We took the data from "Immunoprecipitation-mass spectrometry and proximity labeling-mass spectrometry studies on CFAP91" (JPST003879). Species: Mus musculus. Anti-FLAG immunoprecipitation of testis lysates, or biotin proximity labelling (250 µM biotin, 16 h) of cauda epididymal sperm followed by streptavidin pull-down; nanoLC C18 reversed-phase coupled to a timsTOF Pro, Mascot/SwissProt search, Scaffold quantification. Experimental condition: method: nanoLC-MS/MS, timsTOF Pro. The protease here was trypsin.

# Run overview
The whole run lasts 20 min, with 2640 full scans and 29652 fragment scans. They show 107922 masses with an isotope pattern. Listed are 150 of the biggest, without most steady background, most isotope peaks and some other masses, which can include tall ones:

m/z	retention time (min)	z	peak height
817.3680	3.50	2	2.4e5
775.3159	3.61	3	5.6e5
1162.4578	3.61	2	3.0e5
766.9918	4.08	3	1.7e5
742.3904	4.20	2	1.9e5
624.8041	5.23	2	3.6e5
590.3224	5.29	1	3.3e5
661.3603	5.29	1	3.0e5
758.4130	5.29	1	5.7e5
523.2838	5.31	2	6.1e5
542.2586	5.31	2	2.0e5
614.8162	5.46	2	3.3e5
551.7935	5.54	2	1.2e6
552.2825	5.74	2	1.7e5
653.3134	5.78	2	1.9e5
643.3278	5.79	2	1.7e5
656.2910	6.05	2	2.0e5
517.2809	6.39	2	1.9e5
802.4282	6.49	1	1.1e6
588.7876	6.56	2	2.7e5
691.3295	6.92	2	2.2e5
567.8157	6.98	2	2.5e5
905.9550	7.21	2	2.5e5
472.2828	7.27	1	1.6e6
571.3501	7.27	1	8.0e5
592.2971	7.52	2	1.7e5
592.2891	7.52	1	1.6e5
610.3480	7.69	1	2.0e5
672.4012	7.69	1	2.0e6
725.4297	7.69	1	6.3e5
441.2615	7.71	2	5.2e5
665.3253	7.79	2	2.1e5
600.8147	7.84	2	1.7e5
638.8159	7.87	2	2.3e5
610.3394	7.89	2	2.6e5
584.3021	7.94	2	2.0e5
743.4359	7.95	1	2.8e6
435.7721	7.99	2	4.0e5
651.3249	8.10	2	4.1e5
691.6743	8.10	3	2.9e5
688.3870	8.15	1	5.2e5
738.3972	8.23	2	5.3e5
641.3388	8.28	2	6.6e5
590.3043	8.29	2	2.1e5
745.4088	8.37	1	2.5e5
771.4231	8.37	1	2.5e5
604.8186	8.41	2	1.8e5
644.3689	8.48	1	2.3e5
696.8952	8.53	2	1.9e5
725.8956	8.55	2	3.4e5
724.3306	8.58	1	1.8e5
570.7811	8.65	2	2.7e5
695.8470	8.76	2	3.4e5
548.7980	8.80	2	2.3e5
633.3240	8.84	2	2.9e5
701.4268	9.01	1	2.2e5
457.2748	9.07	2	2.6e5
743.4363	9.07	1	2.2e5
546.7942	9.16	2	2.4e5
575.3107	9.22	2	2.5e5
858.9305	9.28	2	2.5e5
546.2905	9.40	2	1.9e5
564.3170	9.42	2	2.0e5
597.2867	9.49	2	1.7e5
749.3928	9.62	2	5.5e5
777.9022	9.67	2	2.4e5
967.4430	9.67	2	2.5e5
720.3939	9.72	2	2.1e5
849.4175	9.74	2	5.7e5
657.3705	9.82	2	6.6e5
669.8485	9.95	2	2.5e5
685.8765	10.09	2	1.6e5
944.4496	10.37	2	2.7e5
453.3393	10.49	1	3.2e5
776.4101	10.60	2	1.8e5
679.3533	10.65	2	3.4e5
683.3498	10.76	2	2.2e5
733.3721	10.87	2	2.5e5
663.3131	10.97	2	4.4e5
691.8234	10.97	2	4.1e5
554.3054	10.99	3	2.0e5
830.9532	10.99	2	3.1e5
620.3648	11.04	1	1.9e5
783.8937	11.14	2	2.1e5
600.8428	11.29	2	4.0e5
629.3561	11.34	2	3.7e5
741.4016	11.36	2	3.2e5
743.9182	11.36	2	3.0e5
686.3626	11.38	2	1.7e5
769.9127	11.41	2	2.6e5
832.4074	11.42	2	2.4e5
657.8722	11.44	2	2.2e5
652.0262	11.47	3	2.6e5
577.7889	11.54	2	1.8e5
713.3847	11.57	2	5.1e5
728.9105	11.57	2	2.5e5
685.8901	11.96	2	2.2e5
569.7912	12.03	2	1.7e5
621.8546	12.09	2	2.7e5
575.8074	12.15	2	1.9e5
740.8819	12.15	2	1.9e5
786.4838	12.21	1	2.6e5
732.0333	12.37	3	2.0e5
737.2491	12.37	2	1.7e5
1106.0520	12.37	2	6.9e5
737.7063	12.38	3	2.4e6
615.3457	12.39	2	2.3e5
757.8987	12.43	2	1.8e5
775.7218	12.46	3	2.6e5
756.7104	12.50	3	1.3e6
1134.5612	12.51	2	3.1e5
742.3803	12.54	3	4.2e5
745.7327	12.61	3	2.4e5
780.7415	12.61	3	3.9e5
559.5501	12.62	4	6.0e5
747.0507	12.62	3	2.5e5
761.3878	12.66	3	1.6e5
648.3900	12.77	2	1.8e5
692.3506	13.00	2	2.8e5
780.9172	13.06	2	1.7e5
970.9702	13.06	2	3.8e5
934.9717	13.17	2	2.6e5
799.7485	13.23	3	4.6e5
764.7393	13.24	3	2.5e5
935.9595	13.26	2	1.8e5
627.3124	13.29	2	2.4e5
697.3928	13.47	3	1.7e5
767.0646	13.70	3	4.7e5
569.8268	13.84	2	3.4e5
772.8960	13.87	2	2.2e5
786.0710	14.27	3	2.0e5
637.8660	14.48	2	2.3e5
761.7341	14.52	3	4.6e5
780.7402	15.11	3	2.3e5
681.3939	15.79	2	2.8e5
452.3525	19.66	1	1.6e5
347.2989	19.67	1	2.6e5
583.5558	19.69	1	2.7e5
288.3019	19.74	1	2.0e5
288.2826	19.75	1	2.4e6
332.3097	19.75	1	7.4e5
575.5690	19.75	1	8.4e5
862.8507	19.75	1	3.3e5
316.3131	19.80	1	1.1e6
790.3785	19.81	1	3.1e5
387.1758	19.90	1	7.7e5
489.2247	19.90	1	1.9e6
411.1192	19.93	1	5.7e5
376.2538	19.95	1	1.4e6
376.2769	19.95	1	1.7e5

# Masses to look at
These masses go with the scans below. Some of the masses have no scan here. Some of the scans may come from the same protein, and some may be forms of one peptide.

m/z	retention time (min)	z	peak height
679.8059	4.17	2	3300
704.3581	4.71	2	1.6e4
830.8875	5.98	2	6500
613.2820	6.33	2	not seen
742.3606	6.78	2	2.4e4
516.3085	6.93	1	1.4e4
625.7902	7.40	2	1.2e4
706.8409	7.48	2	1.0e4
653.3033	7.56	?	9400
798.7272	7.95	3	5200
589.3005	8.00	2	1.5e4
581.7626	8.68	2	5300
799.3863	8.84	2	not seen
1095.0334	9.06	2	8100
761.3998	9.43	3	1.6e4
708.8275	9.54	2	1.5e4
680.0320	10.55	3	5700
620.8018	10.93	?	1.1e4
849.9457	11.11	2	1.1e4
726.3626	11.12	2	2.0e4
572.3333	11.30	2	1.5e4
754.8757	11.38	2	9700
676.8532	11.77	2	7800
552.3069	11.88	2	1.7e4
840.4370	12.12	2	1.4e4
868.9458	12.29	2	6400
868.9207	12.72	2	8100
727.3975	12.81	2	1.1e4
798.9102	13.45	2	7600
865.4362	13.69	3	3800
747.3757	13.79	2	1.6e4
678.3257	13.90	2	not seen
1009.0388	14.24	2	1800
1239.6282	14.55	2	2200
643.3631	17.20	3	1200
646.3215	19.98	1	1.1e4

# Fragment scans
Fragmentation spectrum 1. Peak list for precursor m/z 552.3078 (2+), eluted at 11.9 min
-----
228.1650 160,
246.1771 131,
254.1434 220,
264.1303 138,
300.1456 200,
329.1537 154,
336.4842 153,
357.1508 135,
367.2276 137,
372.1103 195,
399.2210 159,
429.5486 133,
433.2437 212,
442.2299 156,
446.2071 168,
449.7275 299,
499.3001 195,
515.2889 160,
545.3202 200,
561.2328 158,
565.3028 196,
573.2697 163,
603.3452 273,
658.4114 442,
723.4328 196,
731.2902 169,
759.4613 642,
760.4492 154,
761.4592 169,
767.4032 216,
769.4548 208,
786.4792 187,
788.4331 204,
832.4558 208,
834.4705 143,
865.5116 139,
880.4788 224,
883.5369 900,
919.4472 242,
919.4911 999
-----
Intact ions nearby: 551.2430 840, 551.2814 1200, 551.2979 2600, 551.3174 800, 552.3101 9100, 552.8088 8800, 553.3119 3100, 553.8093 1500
Peak labels: 246.1771 is y2 +VK | 545.3202 is y5 +LGE | 658.4114 is y6 +L | 759.4613 is y7 +T | 919.4911 is y8 +C[+57.0215] | 446.2071 is b4 | 399.2210 is LGEV internal
Best hit: AIC[+57.0215]TLLGEVK
Conf.: 99%
Alternative assignments: n/a

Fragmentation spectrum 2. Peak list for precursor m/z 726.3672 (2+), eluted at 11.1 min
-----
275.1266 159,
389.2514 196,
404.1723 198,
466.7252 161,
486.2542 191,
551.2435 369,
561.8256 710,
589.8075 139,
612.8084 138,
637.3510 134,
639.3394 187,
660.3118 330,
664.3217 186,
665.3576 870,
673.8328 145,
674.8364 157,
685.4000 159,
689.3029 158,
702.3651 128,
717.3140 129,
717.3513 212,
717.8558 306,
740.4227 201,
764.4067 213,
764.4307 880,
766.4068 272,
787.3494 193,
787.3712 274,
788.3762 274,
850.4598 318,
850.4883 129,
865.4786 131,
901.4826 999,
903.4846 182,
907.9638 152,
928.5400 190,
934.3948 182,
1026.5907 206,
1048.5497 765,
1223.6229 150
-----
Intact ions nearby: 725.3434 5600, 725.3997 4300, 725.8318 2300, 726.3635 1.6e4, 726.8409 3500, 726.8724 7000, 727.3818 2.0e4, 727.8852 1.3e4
Peak labels: 389.2514 is y3 +LTR | 665.3576 is y5 +FE | 764.4307 is y6 +V | 901.4826 is y7 +H | 1048.5497 is y8 +F | 639.3394 is y10++ +TQ | 404.1723 is b4 | 551.2435 is b5 +F | 787.3712 is b7 +HV | 673.8328 is y11-H2O++ | 717.3513 is precursor-H2O++ | 717.8558 is precursor-NH3++ | 788.3762 is b7 isotope
Best hit: SSTQFHVFELTR
Conf.: 99%
Alternative assignments: n/a

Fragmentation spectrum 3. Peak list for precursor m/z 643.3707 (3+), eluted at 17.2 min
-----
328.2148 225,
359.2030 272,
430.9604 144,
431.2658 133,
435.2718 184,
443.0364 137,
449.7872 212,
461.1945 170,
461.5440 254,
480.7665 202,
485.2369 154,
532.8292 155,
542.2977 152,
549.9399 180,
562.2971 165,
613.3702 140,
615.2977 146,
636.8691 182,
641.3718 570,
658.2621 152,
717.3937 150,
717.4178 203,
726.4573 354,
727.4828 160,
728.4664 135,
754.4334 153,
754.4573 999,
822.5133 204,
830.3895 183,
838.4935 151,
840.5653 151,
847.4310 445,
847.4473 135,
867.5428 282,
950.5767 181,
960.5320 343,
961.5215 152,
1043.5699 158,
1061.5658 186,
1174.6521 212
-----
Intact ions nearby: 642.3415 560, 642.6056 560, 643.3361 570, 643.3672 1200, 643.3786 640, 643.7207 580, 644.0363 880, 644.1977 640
Peak labels: 431.2658 is y3 +KQR | 847.4473 is y7 | 960.5320 is y8 +L | 480.7665 is y8++ | 1061.5658 is y9 +T | 1174.6521 is y10 +L | 641.3718 is b5 | 754.4573 is b6 +L | 867.5428 is b7 +L | 1043.5699 is y9-H2O | 950.5767 is b8-H2O | 532.8292 is b9-NH3++ | 726.4573 is a6
Best hit: [+57.0215]-RIVSQLLTLMDGLKQR
Conf.: 35%
Alternative assignments: n/a

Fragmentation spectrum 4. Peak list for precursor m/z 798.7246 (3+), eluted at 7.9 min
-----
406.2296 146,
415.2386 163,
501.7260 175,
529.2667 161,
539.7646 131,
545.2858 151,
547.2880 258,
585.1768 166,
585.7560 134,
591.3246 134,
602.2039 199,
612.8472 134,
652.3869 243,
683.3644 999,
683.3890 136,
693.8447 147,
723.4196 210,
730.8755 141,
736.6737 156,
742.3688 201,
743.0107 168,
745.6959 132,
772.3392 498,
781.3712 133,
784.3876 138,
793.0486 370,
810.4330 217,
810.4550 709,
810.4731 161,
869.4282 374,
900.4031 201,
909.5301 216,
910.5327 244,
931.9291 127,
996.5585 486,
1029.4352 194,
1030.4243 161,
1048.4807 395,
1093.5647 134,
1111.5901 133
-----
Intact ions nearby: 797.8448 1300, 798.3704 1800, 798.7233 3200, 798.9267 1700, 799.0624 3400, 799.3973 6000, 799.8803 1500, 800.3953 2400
Peak labels: 652.3869 is y5 | 723.4196 is y6 +A | 810.4550 is y7 +S | 909.5301 is y8 +V | 996.5585 is y9 +S | 591.3246 is y11++ +AN | 683.3644 is y13++ +PS | 869.4282 is y17++ | 1048.4807 is y20++ +DDQ | 529.2667 is b4 | 772.3392 is b6 +QD | 900.4031 is b8 +GA | 1029.4352 is b9 +E | 1093.5647 is y10-NH3 | 547.2880 is y10-NH3++ | 793.0486 is precursor-NH3+++ | 910.5327 is y8 isotope
Best hit: [+57.0215]-LKDDQDGAEPSANSVSAHNLLR
Conf.: 65%
Alternative assignments: n/a

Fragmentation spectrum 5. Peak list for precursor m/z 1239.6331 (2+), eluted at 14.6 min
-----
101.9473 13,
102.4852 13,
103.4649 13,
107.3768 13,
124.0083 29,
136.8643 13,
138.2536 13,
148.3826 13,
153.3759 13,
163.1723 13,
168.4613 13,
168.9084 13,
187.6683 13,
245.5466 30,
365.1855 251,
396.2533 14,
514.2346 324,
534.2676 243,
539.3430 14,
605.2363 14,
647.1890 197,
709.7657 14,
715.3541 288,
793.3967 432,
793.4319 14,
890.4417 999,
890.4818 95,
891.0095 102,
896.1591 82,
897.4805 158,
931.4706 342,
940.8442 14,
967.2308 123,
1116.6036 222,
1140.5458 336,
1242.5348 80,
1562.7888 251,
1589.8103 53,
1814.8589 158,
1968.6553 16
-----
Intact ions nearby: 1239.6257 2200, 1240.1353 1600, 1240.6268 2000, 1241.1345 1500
Peak labels: 793.3967 is y7 | 890.4417 is y8 +P | 1116.6036 is y10 +LI | 715.3541 is b8 | 897.4805 is b10-H2O
Best hit: LSATGTSPTVC[+57.0215]TSVLIPESLTSEK
Conf.: 60%
Alternative assignments: n/a

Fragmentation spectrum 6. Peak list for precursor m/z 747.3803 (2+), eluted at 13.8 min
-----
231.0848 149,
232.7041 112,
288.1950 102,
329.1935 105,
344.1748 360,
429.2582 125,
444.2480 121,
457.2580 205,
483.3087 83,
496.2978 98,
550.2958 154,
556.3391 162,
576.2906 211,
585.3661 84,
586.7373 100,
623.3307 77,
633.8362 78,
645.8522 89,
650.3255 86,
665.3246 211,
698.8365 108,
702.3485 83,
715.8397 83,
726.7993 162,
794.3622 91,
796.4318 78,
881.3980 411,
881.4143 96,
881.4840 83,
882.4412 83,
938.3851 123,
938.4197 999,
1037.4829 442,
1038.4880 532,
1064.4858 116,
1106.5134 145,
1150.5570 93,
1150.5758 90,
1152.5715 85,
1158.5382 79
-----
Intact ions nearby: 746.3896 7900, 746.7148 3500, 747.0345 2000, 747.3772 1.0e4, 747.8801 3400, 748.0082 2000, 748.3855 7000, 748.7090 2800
Peak labels: 550.2958 is y4 | 665.3246 is y5 +D | 794.3622 is y6 +E | 881.3980 is y7 +S | 938.4197 is y8 +G | 1037.4829 is y9 +V | 1150.5758 is y10 +L | 344.1748 is b3 +TEL | 457.2580 is b4 +L | 556.3391 is b5 +V | 623.3307 is y11-H2O++ | 1038.4880 is y9 isotope
Best hit: TELLVGSEDFDIR
Conf.: 99%
Alternative assignments: n/a

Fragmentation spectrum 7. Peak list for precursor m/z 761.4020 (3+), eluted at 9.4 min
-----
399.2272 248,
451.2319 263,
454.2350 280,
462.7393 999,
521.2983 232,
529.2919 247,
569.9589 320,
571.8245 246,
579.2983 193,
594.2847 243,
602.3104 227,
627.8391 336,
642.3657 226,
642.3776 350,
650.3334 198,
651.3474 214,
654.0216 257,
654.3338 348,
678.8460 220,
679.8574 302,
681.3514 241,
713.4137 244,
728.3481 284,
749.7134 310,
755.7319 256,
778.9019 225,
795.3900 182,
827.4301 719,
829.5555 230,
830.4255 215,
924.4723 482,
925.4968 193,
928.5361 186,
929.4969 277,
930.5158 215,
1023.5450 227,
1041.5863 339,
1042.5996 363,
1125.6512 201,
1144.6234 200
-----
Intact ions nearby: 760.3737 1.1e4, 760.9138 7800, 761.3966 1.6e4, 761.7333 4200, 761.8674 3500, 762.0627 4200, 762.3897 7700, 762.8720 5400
Peak labels: 602.3104 is y5 | 924.4723 is y8 +PPQ | 462.7393 is y8++ | 529.2919 is b5 | 642.3776 is b6 +I | 713.4137 is b7 +A | 1041.5863 is b10 +NTI | 521.2983 is b10++ | 571.8245 is b11++ +T | 679.8574 is b13++ +ES
Best hit: KLESAIANTITESPPQTPQEK
Conf.: 90%
Alternative assignments: n/a

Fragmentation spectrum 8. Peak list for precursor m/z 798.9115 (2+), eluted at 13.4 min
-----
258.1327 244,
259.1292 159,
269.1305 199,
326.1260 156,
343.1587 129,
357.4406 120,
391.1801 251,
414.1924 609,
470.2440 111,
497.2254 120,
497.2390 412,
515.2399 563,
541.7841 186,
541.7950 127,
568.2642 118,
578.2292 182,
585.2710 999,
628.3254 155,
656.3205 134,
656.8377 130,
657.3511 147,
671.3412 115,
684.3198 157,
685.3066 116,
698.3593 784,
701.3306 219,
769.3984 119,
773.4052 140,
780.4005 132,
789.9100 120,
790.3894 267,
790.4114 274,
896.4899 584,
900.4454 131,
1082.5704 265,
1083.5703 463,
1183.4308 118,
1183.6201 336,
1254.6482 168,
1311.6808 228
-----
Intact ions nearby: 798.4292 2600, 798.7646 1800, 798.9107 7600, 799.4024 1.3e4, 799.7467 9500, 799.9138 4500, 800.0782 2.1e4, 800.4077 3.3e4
Peak labels: 585.2710 is y5 | 698.3593 is y6 +L | 896.4899 is y8 +VV | 1082.5704 is y9 +W | 541.7950 is y9++ | 1183.6201 is y10 +T | 1254.6482 is y11 +A | 1311.6808 is y12 +G | 343.1587 is b3 +[+57.0215]-DLG | 414.1924 is b4 +A | 515.2399 is b5 +T | 701.3306 is b6 +W | 780.4005 is y7-NH3 | 497.2390 is b5-H2O | 789.9100 is precursor-H2O++ | 790.3894 is precursor-NH3++
Best hit: [+57.0215]-DLGATWVVLGHSER
Conf.: 75%
Alternative assignments: n/a

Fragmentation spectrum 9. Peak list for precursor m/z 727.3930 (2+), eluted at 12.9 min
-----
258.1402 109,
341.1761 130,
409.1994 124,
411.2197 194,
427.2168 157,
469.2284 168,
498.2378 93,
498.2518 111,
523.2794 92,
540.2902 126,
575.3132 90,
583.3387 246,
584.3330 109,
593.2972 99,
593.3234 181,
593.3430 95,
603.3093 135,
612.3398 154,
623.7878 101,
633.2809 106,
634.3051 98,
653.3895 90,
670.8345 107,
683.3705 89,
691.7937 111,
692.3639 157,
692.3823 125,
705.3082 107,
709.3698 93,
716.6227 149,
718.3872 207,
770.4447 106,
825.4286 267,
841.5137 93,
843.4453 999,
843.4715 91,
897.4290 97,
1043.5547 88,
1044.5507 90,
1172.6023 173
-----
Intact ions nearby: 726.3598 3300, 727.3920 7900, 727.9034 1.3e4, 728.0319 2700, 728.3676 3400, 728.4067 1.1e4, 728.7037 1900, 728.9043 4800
Peak labels: 843.4453 is y7 | 1043.5547 is y9 +SL | 1172.6023 is y10 +E | 411.2197 is b4 | 498.2518 is b5 +S | 258.1402 is y2-H2O | 825.4286 is y7-H2O | 593.3234 is b6-H2O | 718.3872 is precursor-H2O++ | 427.2168 is PLES internal | 469.2284 is PLEE internal | 1044.5507 is y9 isotope
Best hit: APLESLPLEEVEK
Conf.: 90%
Alternative assignments: n/a

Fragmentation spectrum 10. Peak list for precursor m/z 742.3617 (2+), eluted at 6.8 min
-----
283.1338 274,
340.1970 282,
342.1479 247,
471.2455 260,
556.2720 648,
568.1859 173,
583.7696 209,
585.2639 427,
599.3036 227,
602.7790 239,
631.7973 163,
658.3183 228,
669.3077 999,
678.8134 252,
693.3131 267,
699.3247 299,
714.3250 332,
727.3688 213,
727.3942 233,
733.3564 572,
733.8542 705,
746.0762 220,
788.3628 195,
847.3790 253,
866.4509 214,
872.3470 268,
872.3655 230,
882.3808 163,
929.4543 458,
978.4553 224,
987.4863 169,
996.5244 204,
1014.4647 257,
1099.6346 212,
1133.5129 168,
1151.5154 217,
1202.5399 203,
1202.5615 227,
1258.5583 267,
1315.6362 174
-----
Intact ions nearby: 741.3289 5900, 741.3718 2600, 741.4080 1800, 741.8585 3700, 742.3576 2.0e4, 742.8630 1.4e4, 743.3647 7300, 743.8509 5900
Peak labels: none
Best hit: no reliable match

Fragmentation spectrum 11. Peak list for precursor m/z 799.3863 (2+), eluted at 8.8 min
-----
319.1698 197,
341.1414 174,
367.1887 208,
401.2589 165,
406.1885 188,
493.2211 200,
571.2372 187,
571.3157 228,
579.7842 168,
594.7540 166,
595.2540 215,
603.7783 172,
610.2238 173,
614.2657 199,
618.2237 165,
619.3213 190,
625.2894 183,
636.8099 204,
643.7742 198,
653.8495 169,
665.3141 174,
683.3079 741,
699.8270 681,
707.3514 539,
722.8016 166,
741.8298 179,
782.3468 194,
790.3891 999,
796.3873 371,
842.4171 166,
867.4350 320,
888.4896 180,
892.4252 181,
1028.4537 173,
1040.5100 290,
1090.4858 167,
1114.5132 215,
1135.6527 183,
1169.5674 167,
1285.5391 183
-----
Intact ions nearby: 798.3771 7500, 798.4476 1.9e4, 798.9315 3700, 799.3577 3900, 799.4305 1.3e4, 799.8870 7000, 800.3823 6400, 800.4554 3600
Peak labels: 406.1885 is y4 | 493.2211 is y5 +S | 707.3514 is y7 +LT | 1040.5100 is y10 +SFV | 1169.5674 is y11 +E | 341.1414 is b3-NH3 | 790.3891 is precursor-H2O++
Best hit: QTQAESFVLTSSDGK
Conf.: 90%
Alternative assignments: n/a

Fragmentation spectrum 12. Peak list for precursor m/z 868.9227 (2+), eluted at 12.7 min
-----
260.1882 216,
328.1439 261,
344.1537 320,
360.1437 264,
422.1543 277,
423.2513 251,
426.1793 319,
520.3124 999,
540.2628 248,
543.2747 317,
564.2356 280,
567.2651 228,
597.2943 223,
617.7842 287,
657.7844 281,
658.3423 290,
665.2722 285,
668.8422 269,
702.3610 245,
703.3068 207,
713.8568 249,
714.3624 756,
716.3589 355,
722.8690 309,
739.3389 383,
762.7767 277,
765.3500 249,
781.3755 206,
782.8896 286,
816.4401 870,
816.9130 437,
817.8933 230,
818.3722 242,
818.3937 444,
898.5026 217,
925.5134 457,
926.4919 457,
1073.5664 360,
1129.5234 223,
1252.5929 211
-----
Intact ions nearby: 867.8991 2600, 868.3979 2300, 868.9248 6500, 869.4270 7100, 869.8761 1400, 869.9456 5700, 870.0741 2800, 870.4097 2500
Peak labels: 520.3124 is y4 | 925.5134 is y7 +YLE | 658.3423 is y10++ +DKF | 722.8690 is y11++ +E | 422.1543 is b3 +YEE | 665.2722 is b5 +DK | 739.3389 is b11++ | 713.8568 is y11-H2O++ | 714.3624 is y11-NH3++
Best hit: YEEDKFYLEPYLK
Conf.: 98%
Alternative assignments: n/a

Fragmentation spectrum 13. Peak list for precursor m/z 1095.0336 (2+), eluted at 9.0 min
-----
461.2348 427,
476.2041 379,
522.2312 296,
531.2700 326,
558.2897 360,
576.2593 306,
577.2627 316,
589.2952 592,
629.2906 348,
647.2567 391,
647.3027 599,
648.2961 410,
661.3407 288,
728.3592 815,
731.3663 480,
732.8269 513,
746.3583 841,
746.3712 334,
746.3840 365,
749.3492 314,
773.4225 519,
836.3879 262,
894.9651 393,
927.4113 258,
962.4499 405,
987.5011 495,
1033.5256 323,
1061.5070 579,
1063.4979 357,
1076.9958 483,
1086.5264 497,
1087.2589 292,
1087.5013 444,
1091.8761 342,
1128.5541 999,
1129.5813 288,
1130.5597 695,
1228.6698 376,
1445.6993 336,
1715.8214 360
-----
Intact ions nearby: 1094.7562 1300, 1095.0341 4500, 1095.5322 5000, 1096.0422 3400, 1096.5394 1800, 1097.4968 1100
Peak labels: 461.2348 is y5 | 589.2952 is y7 +GA | 773.4225 is y9 +LA | 1128.5541 is y13 | 987.5011 is y22++ | 576.2593 is b7 | 647.3027 is b8 +A | 746.3712 is b9 +V | 962.4499 is b11 +TD | 1061.5070 is b12 +V | 629.2906 is b8-H2O | 728.3592 is b9-H2O | 1033.5256 is a12 | 1086.5264 is precursor-NH3++
Best hit: SGASTATAVTDVPSGNLAGAGEAGK
Conf.: 90%
Alternative assignments: n/a

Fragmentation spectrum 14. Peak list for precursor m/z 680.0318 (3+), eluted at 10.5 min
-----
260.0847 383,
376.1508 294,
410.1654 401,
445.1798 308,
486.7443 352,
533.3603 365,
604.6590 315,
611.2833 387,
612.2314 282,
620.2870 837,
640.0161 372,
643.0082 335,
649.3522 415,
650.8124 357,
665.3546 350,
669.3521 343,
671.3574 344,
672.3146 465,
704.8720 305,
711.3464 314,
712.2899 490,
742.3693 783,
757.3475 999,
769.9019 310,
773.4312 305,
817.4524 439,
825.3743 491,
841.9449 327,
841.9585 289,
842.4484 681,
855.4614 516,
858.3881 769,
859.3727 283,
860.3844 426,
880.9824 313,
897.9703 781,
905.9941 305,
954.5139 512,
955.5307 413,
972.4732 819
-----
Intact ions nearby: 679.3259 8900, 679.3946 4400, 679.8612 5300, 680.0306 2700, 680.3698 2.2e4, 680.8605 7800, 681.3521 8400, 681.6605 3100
Peak labels: 620.2870 is y6 | 757.3475 is y7 +H | 858.3881 is y8 +T | 841.9449 is y15++ | 905.9941 is y16++ +Q | 742.3693 is b6 | 855.4614 is b7 +I | 954.5139 is b8 +V | 704.8720 is y13-NH3++ | 260.0847 is GDS internal
Best hit: [+57.0215]-GLQKEEIVLLTHGDSVDK
Conf.: 35%
Alternative assignments: n/a

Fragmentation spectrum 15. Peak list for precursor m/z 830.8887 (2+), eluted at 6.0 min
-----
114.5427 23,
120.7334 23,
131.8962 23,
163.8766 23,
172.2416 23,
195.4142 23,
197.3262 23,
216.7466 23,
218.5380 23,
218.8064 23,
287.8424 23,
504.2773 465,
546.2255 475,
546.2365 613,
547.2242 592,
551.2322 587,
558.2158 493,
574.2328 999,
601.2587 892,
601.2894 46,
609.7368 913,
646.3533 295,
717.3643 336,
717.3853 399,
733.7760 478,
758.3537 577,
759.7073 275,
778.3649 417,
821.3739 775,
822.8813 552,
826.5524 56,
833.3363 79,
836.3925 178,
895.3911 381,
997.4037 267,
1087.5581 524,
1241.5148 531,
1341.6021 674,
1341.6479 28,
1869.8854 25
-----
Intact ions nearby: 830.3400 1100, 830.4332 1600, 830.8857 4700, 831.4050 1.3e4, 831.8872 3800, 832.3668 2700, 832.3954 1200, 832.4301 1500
Peak labels: 504.2773 is y5 | 646.3533 is y7 +AA | 717.3853 is y8 +A | 1087.5581 is y11 +PC[+57.0215]L | 574.2328 is b5
Best hit: YDGTHPC[+57.0215]LAAATQAGK
Conf.: 90%
Alternative assignments: n/a

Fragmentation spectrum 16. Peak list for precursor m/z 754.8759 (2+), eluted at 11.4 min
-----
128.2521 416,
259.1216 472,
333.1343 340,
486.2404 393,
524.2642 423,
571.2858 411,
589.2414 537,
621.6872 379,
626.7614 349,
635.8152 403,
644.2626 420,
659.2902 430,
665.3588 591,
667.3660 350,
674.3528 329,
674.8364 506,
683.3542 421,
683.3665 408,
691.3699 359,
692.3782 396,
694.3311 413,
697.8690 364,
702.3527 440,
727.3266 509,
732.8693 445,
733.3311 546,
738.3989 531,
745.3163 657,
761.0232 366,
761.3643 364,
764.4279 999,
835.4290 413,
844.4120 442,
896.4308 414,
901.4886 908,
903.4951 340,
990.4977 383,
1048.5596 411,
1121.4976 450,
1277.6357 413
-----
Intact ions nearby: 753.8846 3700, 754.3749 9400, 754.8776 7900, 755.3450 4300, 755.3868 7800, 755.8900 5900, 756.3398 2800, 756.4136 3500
Peak labels: 665.3588 is y5 | 764.4279 is y6 +V | 901.4886 is y7 +H | 1048.5596 is y8 +F | 333.1343 is b3 +[+57.0215]-SST | 745.3163 is b6 +QFH | 727.3266 is b6-H2O
Best hit: [+57.0215]-SSTQFHVFELTR
Conf.: 30%
Alternative assignments: n/a

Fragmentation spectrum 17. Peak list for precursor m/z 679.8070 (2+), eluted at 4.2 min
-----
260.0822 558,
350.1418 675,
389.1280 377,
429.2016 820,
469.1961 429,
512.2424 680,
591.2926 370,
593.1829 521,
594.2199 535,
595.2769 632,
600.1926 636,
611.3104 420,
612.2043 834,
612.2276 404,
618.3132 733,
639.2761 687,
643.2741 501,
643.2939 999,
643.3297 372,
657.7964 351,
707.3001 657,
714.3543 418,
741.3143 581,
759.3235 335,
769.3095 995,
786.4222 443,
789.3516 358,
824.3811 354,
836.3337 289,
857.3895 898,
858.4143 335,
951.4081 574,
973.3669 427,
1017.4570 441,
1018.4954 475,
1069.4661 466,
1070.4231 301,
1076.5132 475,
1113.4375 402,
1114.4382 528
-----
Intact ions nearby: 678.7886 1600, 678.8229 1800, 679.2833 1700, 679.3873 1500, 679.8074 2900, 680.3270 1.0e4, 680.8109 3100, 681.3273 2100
Peak labels: 591.2926 is y5 | 857.3895 is y7 +HE | 429.2016 is y7++ | 389.1280 is b3 +DD[+57.0215]T | 639.2761 is b5 +LH | 1113.4375 is b9 | 260.0822 is a2 | 1114.4382 is b9 isotope
Best hit: DD[+57.0215]TLHETEDVK
Conf.: 20%
Alternative assignments: D[+57.0215]DTLHETEDVK (15%); [+57.0215]-DDTLHETEDVK (10%)
The site of the modification is ambiguous.

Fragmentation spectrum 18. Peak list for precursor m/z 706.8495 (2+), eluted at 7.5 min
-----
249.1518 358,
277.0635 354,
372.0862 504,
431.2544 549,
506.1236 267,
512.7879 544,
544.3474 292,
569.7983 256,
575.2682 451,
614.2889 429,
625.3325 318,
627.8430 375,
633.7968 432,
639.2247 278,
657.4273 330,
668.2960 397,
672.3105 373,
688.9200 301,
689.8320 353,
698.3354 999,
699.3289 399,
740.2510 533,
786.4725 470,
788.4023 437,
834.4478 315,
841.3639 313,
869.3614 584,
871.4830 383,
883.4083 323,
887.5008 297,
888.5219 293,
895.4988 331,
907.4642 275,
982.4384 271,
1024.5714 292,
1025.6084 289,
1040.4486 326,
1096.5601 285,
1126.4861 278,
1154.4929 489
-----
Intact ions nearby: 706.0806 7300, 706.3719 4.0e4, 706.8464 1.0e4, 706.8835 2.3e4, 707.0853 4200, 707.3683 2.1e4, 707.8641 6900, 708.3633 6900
Peak labels: 431.2544 is y4 | 544.3474 is y5 +L | 657.4273 is y6 +L | 786.4725 is y7 +E | 1024.5714 is y9 +HT | 512.7879 is y9++ | 869.3614 is b7 | 982.4384 is b8 +L | 633.7968 is b11++ +GNL | 841.3639 is a7 | 698.3354 is precursor-NH3++
Best hit: C[+57.0215]NNHTELLGNLK
Conf.: 99%
Alternative assignments: n/a

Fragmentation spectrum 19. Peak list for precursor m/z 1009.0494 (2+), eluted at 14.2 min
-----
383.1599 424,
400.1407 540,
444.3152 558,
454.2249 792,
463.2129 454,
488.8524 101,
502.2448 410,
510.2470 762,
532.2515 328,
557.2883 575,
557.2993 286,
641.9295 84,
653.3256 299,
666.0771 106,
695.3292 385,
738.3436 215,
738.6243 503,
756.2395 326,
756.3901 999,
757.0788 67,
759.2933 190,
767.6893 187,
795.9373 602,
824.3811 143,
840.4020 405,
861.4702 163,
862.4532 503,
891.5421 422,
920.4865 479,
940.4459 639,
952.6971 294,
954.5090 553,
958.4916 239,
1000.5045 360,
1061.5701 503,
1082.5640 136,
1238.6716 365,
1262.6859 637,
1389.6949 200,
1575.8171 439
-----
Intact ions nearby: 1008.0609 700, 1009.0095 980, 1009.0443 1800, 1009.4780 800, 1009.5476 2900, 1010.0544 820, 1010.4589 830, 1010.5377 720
Peak labels: 444.3152 is y4 | 861.4702 is y8 | 1061.5701 is y10 +SL | 557.2883 is b5 | 756.3901 is b7 +AQ | 840.4020 is b8-NH3
Best hit: TDILNAQTVSLSNDTIAIK
Conf.: 90%
Alternative assignments: n/a

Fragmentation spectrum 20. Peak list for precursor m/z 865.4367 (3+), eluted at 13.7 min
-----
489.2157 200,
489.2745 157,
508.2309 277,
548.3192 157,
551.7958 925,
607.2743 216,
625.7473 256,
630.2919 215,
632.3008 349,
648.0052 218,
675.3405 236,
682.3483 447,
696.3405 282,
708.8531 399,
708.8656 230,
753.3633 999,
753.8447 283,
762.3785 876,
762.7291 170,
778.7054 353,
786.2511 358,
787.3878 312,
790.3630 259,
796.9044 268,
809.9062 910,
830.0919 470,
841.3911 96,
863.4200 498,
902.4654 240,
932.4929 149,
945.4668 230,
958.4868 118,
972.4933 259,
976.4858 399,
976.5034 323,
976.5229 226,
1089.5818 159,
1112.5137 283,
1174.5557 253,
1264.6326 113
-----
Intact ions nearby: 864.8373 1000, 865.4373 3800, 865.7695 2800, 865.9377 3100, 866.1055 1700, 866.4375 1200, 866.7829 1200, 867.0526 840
Peak labels: none
Best hit: unknown

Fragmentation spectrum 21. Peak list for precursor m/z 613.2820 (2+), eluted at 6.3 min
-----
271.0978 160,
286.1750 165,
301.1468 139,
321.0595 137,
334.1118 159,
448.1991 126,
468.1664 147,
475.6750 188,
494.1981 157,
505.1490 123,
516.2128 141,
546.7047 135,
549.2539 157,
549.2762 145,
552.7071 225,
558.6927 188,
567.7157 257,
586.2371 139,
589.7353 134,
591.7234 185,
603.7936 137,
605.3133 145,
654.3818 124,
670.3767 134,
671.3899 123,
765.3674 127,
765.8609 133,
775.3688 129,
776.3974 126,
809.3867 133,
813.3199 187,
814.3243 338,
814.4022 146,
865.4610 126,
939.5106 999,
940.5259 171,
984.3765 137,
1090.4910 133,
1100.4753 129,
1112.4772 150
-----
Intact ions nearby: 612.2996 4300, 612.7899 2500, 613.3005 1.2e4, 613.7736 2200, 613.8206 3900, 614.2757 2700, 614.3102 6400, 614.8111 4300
Peak labels: 448.1991 is y4 | 813.3199 is y7 +YDS | 1112.4772 is y10 +GEL | 301.1468 is y3-H2O
Best hit: LGELYDSEGDK
Conf.: 90%
Alternative assignments: n/a

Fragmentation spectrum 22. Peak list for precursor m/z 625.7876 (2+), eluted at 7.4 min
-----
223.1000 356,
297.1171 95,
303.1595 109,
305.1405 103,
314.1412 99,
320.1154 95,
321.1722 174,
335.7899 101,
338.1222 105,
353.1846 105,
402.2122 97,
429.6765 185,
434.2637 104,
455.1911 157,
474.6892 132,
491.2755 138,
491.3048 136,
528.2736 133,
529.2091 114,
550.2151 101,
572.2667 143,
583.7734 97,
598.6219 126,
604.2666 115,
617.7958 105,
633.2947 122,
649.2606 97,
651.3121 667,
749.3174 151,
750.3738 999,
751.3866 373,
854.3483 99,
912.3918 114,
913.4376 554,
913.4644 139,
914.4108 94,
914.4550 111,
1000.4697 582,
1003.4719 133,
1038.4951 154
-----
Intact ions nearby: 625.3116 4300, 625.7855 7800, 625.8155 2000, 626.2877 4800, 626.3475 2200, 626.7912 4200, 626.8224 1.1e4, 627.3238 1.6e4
Peak labels: 321.1722 is y3 +SSK | 434.2637 is y4 +I | 491.2755 is y5 +G | 651.3121 is y6 +C[+57.0215] | 750.3738 is y7 +V | 913.4376 is y8 +Y | 1000.4697 is y9 +S | 303.1595 is y3-H2O | 633.2947 is y6-H2O | 320.1154 is b3-H2O | 912.3918 is b8-H2O
Best hit: SYSYVC[+57.0215]GISSK
Conf.: 99%
Alternative assignments: n/a

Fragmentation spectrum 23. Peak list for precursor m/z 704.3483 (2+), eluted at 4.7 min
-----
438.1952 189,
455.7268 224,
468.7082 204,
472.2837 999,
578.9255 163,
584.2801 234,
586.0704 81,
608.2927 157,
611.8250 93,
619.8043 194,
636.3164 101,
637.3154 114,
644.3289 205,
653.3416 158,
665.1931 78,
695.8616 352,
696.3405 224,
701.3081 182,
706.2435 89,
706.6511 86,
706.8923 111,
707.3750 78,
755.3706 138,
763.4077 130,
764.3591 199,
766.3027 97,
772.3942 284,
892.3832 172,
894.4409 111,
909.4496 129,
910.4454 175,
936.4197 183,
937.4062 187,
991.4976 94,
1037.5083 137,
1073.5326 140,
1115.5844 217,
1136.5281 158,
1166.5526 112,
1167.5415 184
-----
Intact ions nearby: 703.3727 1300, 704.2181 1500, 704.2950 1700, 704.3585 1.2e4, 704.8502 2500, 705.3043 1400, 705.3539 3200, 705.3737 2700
Peak labels: 472.2837 is y4 | 644.3289 is y6 +GD | 772.3942 is y7 +Q | 909.4496 is y8 +H | 1037.5083 is y10 +GA | 1166.5526 is y11 +E | 636.3164 is b6 | 764.3591 is b7 +Q | 936.4197 is b9 +GD | 468.7082 is b9++ | 755.3706 is y7-NH3 | 608.2927 is b12-H2O++
Best hit: [+57.0215]-IAEGAHQGDPLSR
Conf.: 65%
Alternative assignments: n/a

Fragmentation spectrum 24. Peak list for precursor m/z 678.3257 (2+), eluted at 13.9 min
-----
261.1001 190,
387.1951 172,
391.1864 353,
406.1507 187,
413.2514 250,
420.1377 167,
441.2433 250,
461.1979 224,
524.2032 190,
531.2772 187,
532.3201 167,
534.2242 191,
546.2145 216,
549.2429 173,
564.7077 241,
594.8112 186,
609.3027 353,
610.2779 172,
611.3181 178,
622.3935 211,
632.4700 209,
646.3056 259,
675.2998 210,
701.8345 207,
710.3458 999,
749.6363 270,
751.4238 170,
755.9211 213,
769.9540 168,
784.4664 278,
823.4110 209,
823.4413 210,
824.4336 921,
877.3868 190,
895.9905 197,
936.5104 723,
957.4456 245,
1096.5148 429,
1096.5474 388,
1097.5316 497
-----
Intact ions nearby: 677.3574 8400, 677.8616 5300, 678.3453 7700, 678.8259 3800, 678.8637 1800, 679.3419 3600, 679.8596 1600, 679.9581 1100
Peak labels: 391.1864 is y3 +SER | 609.3027 is y5 +AF | 710.3458 is y6 +T | 823.4413 is y7 +L | 936.5104 is y8 +L | 1096.5474 is y9 +C[+57.0215] | 420.1377 is b3 +C[+57.0215]VC[+57.0215] | 646.3056 is b5 +LL
Best hit: C[+57.0215]VC[+57.0215]LLTAFSER
Conf.: 99%
Alternative assignments: n/a

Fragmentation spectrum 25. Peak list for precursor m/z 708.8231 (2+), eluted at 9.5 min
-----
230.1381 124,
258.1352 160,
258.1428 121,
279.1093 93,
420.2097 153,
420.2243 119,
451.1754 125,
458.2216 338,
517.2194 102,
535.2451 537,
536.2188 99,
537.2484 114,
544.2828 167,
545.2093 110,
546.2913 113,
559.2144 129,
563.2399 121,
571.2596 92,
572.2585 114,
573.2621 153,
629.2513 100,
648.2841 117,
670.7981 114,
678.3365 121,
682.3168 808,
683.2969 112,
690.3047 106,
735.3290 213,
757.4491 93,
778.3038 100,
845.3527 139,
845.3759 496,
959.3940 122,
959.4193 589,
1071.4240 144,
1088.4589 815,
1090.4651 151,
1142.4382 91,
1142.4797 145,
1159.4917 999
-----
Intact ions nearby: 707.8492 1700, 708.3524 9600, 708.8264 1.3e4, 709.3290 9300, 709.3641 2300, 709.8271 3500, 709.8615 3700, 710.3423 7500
Peak labels: 420.2243 is y4 | 535.2451 is y5 +D | 682.3168 is y6 +F | 845.3759 is y7 +Y | 959.4193 is y8 +N | 1088.4589 is y9 +E | 1159.4917 is y10 +A | 258.1428 is b2 +[+57.0215]-SL | 458.2216 is b4 +AE | 572.2585 is b5 +N | 735.3290 is b6 +Y | 1071.4240 is y9-NH3 | 536.2188 is y9-NH3++ | 1142.4797 is y10-NH3
Best hit: [+57.0215]-SLAENYFDSTGR
Conf.: 65%
Alternative assignments: n/a

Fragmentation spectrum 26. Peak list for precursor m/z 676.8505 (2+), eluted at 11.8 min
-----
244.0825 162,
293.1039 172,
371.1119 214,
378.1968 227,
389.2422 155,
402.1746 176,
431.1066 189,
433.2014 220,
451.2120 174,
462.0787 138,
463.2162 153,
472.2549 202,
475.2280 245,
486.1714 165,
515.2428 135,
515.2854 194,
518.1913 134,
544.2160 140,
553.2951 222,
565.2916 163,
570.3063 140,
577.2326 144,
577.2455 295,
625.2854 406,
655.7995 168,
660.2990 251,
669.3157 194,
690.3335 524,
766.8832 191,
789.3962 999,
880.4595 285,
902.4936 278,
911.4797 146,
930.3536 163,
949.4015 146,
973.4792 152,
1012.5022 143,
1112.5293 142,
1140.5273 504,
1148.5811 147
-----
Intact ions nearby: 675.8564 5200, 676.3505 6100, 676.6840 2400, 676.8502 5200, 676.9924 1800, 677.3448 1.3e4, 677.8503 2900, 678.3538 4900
Peak labels: 577.2455 is y5 | 690.3335 is y6 +L | 789.3962 is y7 +V | 902.4936 is y8 +L | 451.2120 is b4 | 1148.5811 is y10-H2O | 433.2014 is b4-H2O
Best hit: SVTYLVLDEADK
Conf.: 90%
Alternative assignments: n/a

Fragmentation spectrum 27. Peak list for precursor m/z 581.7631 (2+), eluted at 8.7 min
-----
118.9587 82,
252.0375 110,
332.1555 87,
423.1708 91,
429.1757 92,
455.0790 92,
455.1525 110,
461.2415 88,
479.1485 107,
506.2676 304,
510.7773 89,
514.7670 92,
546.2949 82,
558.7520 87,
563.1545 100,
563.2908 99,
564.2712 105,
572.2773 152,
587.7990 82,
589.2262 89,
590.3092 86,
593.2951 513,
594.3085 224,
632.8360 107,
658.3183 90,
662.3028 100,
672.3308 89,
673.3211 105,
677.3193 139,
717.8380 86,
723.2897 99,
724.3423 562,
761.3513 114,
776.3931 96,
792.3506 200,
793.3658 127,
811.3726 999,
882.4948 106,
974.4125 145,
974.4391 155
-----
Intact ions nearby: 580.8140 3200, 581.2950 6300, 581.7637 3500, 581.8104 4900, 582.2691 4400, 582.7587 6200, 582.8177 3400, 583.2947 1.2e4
Peak labels: 506.2676 is y4 | 593.2951 is y5 +S | 724.3423 is y6 +M | 811.3726 is y7 +S | 974.4391 is y8 +Y | 793.3658 is y7-H2O
Best hit: TSYSMSFPSR
Conf.: 99%
Alternative assignments: n/a

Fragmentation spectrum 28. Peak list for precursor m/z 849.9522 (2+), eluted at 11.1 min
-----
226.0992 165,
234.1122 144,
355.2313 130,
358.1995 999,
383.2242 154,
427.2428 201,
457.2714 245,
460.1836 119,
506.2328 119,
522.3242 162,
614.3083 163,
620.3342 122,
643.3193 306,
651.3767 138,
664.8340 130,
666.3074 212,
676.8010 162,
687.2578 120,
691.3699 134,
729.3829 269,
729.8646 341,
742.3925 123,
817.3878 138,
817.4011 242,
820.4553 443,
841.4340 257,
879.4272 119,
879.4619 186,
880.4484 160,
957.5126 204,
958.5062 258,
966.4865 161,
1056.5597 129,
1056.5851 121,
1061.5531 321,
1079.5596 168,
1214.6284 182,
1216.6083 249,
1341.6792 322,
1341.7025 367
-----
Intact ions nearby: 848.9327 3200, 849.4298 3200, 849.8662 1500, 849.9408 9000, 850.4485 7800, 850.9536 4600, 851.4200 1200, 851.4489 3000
Peak labels: 457.2714 is y4 | 620.3342 is y5 +Y | 820.4553 is y7 +SI | 957.5126 is y8 +H | 1056.5851 is y9 +V | 1216.6083 is y10 +C[+57.0215] | 729.3829 is y12++ +LQ | 355.2313 is b3 +[+57.0215]-ALL | 643.3193 is b5 +QC[+57.0215] | 742.3925 is b6 +V | 879.4619 is b7 +H | 966.4865 is b8 +S | 1079.5596 is b9 +I | 1341.7025 is b11 +YV | 1061.5531 is b9-H2O | 841.4340 is precursor-NH3++
Best hit: [+57.0215]-ALLQC[+57.0215]VHSIYVPNK
Conf.: 75%
Alternative assignments: n/a

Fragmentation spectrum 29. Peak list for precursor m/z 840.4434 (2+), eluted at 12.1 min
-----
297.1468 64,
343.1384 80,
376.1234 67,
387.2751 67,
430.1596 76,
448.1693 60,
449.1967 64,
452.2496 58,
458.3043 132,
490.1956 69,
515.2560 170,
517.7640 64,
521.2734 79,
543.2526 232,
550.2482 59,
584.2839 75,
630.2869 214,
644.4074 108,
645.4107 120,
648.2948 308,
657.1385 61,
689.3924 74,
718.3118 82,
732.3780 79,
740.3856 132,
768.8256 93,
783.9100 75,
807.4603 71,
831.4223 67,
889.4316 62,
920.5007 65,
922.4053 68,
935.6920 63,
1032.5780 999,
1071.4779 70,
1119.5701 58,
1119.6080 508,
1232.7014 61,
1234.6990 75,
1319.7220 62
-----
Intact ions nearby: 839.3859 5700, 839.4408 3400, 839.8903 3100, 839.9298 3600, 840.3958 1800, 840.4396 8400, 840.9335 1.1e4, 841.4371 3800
Peak labels: 387.2751 is y3 +IVR | 458.3043 is y4 +A | 644.4074 is y6 +SV | 807.4603 is y7 +Y | 1032.5780 is y9 +PQ | 1119.6080 is y10 +S | 1232.7014 is y11 +L | 1319.7220 is y12 +S | 740.3856 is y13++ +C[+57.0215] | 783.9100 is y14++ +S | 648.2948 is b6 | 343.1384 is b3-H2O | 543.2526 is b5-H2O | 630.2869 is b6-H2O | 831.4223 is precursor-H2O++
Best hit: LSC[+57.0215]SLSPQYSVAIVR
Conf.: 99%
Alternative assignments: n/a

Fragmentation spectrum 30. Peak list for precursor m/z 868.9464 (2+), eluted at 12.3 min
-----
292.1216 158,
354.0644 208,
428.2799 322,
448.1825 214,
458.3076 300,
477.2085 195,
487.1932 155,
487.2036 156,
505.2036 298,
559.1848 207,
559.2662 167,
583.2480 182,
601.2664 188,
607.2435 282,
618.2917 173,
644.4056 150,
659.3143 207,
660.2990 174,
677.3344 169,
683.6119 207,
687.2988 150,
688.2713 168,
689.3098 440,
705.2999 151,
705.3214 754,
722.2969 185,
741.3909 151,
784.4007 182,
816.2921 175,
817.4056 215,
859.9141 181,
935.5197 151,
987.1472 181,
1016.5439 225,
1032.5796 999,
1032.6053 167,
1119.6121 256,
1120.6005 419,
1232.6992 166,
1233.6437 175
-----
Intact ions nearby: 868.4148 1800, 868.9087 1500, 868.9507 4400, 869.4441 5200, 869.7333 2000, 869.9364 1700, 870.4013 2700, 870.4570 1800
Peak labels: 458.3076 is y4 | 644.4056 is y6 +SV | 935.5197 is y8 +QY | 1032.5796 is y9 +P | 1119.6121 is y10 +S | 1232.6992 is y11 +L | 505.2036 is b4 | 618.2917 is b5 +L | 705.3214 is b6 +S | 487.1932 is b4-H2O | 477.2085 is a4 | 448.1825 is SC[+57.0215]SL internal
Best hit: [+57.0215]-LSC[+57.0215]SLSPQYSVAIVR
Conf.: 40%
Alternative assignments: n/a

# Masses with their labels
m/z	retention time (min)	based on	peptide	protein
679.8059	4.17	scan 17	DD[+57.0215]TLHETEDVK (only a guess)	Uqcrb, if the peptide is right
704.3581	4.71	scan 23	[+57.0215]-IAEGAHQGDPLSR (uncertain)	Nagk, if the peptide is right
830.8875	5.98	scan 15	YDGTHPC[+57.0215]LAAATQAGK	Bbs2
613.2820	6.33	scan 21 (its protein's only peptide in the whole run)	LGELYDSEGDK	Ift88 (rests on one peptide)
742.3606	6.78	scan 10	unlabelled	-
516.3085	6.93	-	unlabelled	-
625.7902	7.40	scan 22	SYSYVC[+57.0215]GISSK	Gmps
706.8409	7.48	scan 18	C[+57.0215]NNHTELLGNLK	Bbs2
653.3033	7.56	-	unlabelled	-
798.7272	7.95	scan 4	[+57.0215]-LKDDQDGAEPSANSVSAHNLLR (uncertain)	Spata20, if the peptide is right
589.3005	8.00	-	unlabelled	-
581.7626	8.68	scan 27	TSYSMSFPSR	Enthd1
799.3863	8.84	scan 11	QTQAESFVLTSSDGK	Ift80
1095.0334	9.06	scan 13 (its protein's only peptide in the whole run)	SGASTATAVTDVPSGNLAGAGEAGK	Coro1b (rests on one peptide)
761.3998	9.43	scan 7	KLESAIANTITESPPQTPQEK	Enthd1
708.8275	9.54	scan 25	[+57.0215]-SLAENYFDSTGR (uncertain)	Lancl1, if the peptide is right
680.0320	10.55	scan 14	[+57.0215]-GLQKEEIVLLTHGDSVDK (only a guess)	Gmps, if the peptide is right
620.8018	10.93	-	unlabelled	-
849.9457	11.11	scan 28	[+57.0215]-ALLQC[+57.0215]VHSIYVPNK (uncertain)	Spata20, if the peptide is right
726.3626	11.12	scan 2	SSTQFHVFELTR	Bbs2
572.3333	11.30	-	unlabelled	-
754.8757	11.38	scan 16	[+57.0215]-SSTQFHVFELTR (only a guess)	Bbs2, if the peptide is right
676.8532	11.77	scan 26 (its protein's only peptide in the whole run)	SVTYLVLDEADK	Ddx43 (rests on one peptide)
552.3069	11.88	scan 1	AIC[+57.0215]TLLGEVK	Enthd1
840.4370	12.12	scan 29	LSC[+57.0215]SLSPQYSVAIVR	Rsph6a
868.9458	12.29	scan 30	[+57.0215]-LSC[+57.0215]SLSPQYSVAIVR (only a guess)	Rsph6a, if the peptide is right
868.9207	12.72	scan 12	YEEDKFYLEPYLK	Uqcrb
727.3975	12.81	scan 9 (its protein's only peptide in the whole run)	APLESLPLEEVEK	Fscb (rests on one peptide)
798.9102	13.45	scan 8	[+57.0215]-DLGATWVVLGHSER (uncertain)	Tpi1, if the peptide is right
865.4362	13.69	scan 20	unlabelled	-
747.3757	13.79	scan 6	TELLVGSEDFDIR	Bbs2
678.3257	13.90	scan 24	C[+57.0215]VC[+57.0215]LLTAFSER	Spata20
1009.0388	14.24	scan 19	TDILNAQTVSLSNDTIAIK	Ift80
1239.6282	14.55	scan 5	LSATGTSPTVC[+57.0215]TSVLIPESLTSEK (uncertain)	Enthd1, if the peptide is right
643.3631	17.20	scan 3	[+57.0215]-RIVSQLLTLMDGLKQR (only a guess)	Vcp, if the peptide is right
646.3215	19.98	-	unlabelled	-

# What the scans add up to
- Scans 1, 7 and 27: 3 peptides of ENTH domain containing 1 (Enthd1, E9Q1Z2). These scans cover residues 151-160, 303-323 and 558-567 of its 618 residues. Scan 5 may belong here too.
- Scans 2, 6, 15 and 18: 4 peptides of BBSome complex member BBS2 (Bbs2, Q9CWF6). These scans cover residues 24-39, 177-189, 465-476 and 662-673 of its 721 residues. Scan 16 may belong here too.
- Scans 11 and 19: 2 peptides of Intraflagellar transport protein 80 homolog (Ift80, Q8K057). These scans cover residues 74-88 and 414-432 of its 777 residues.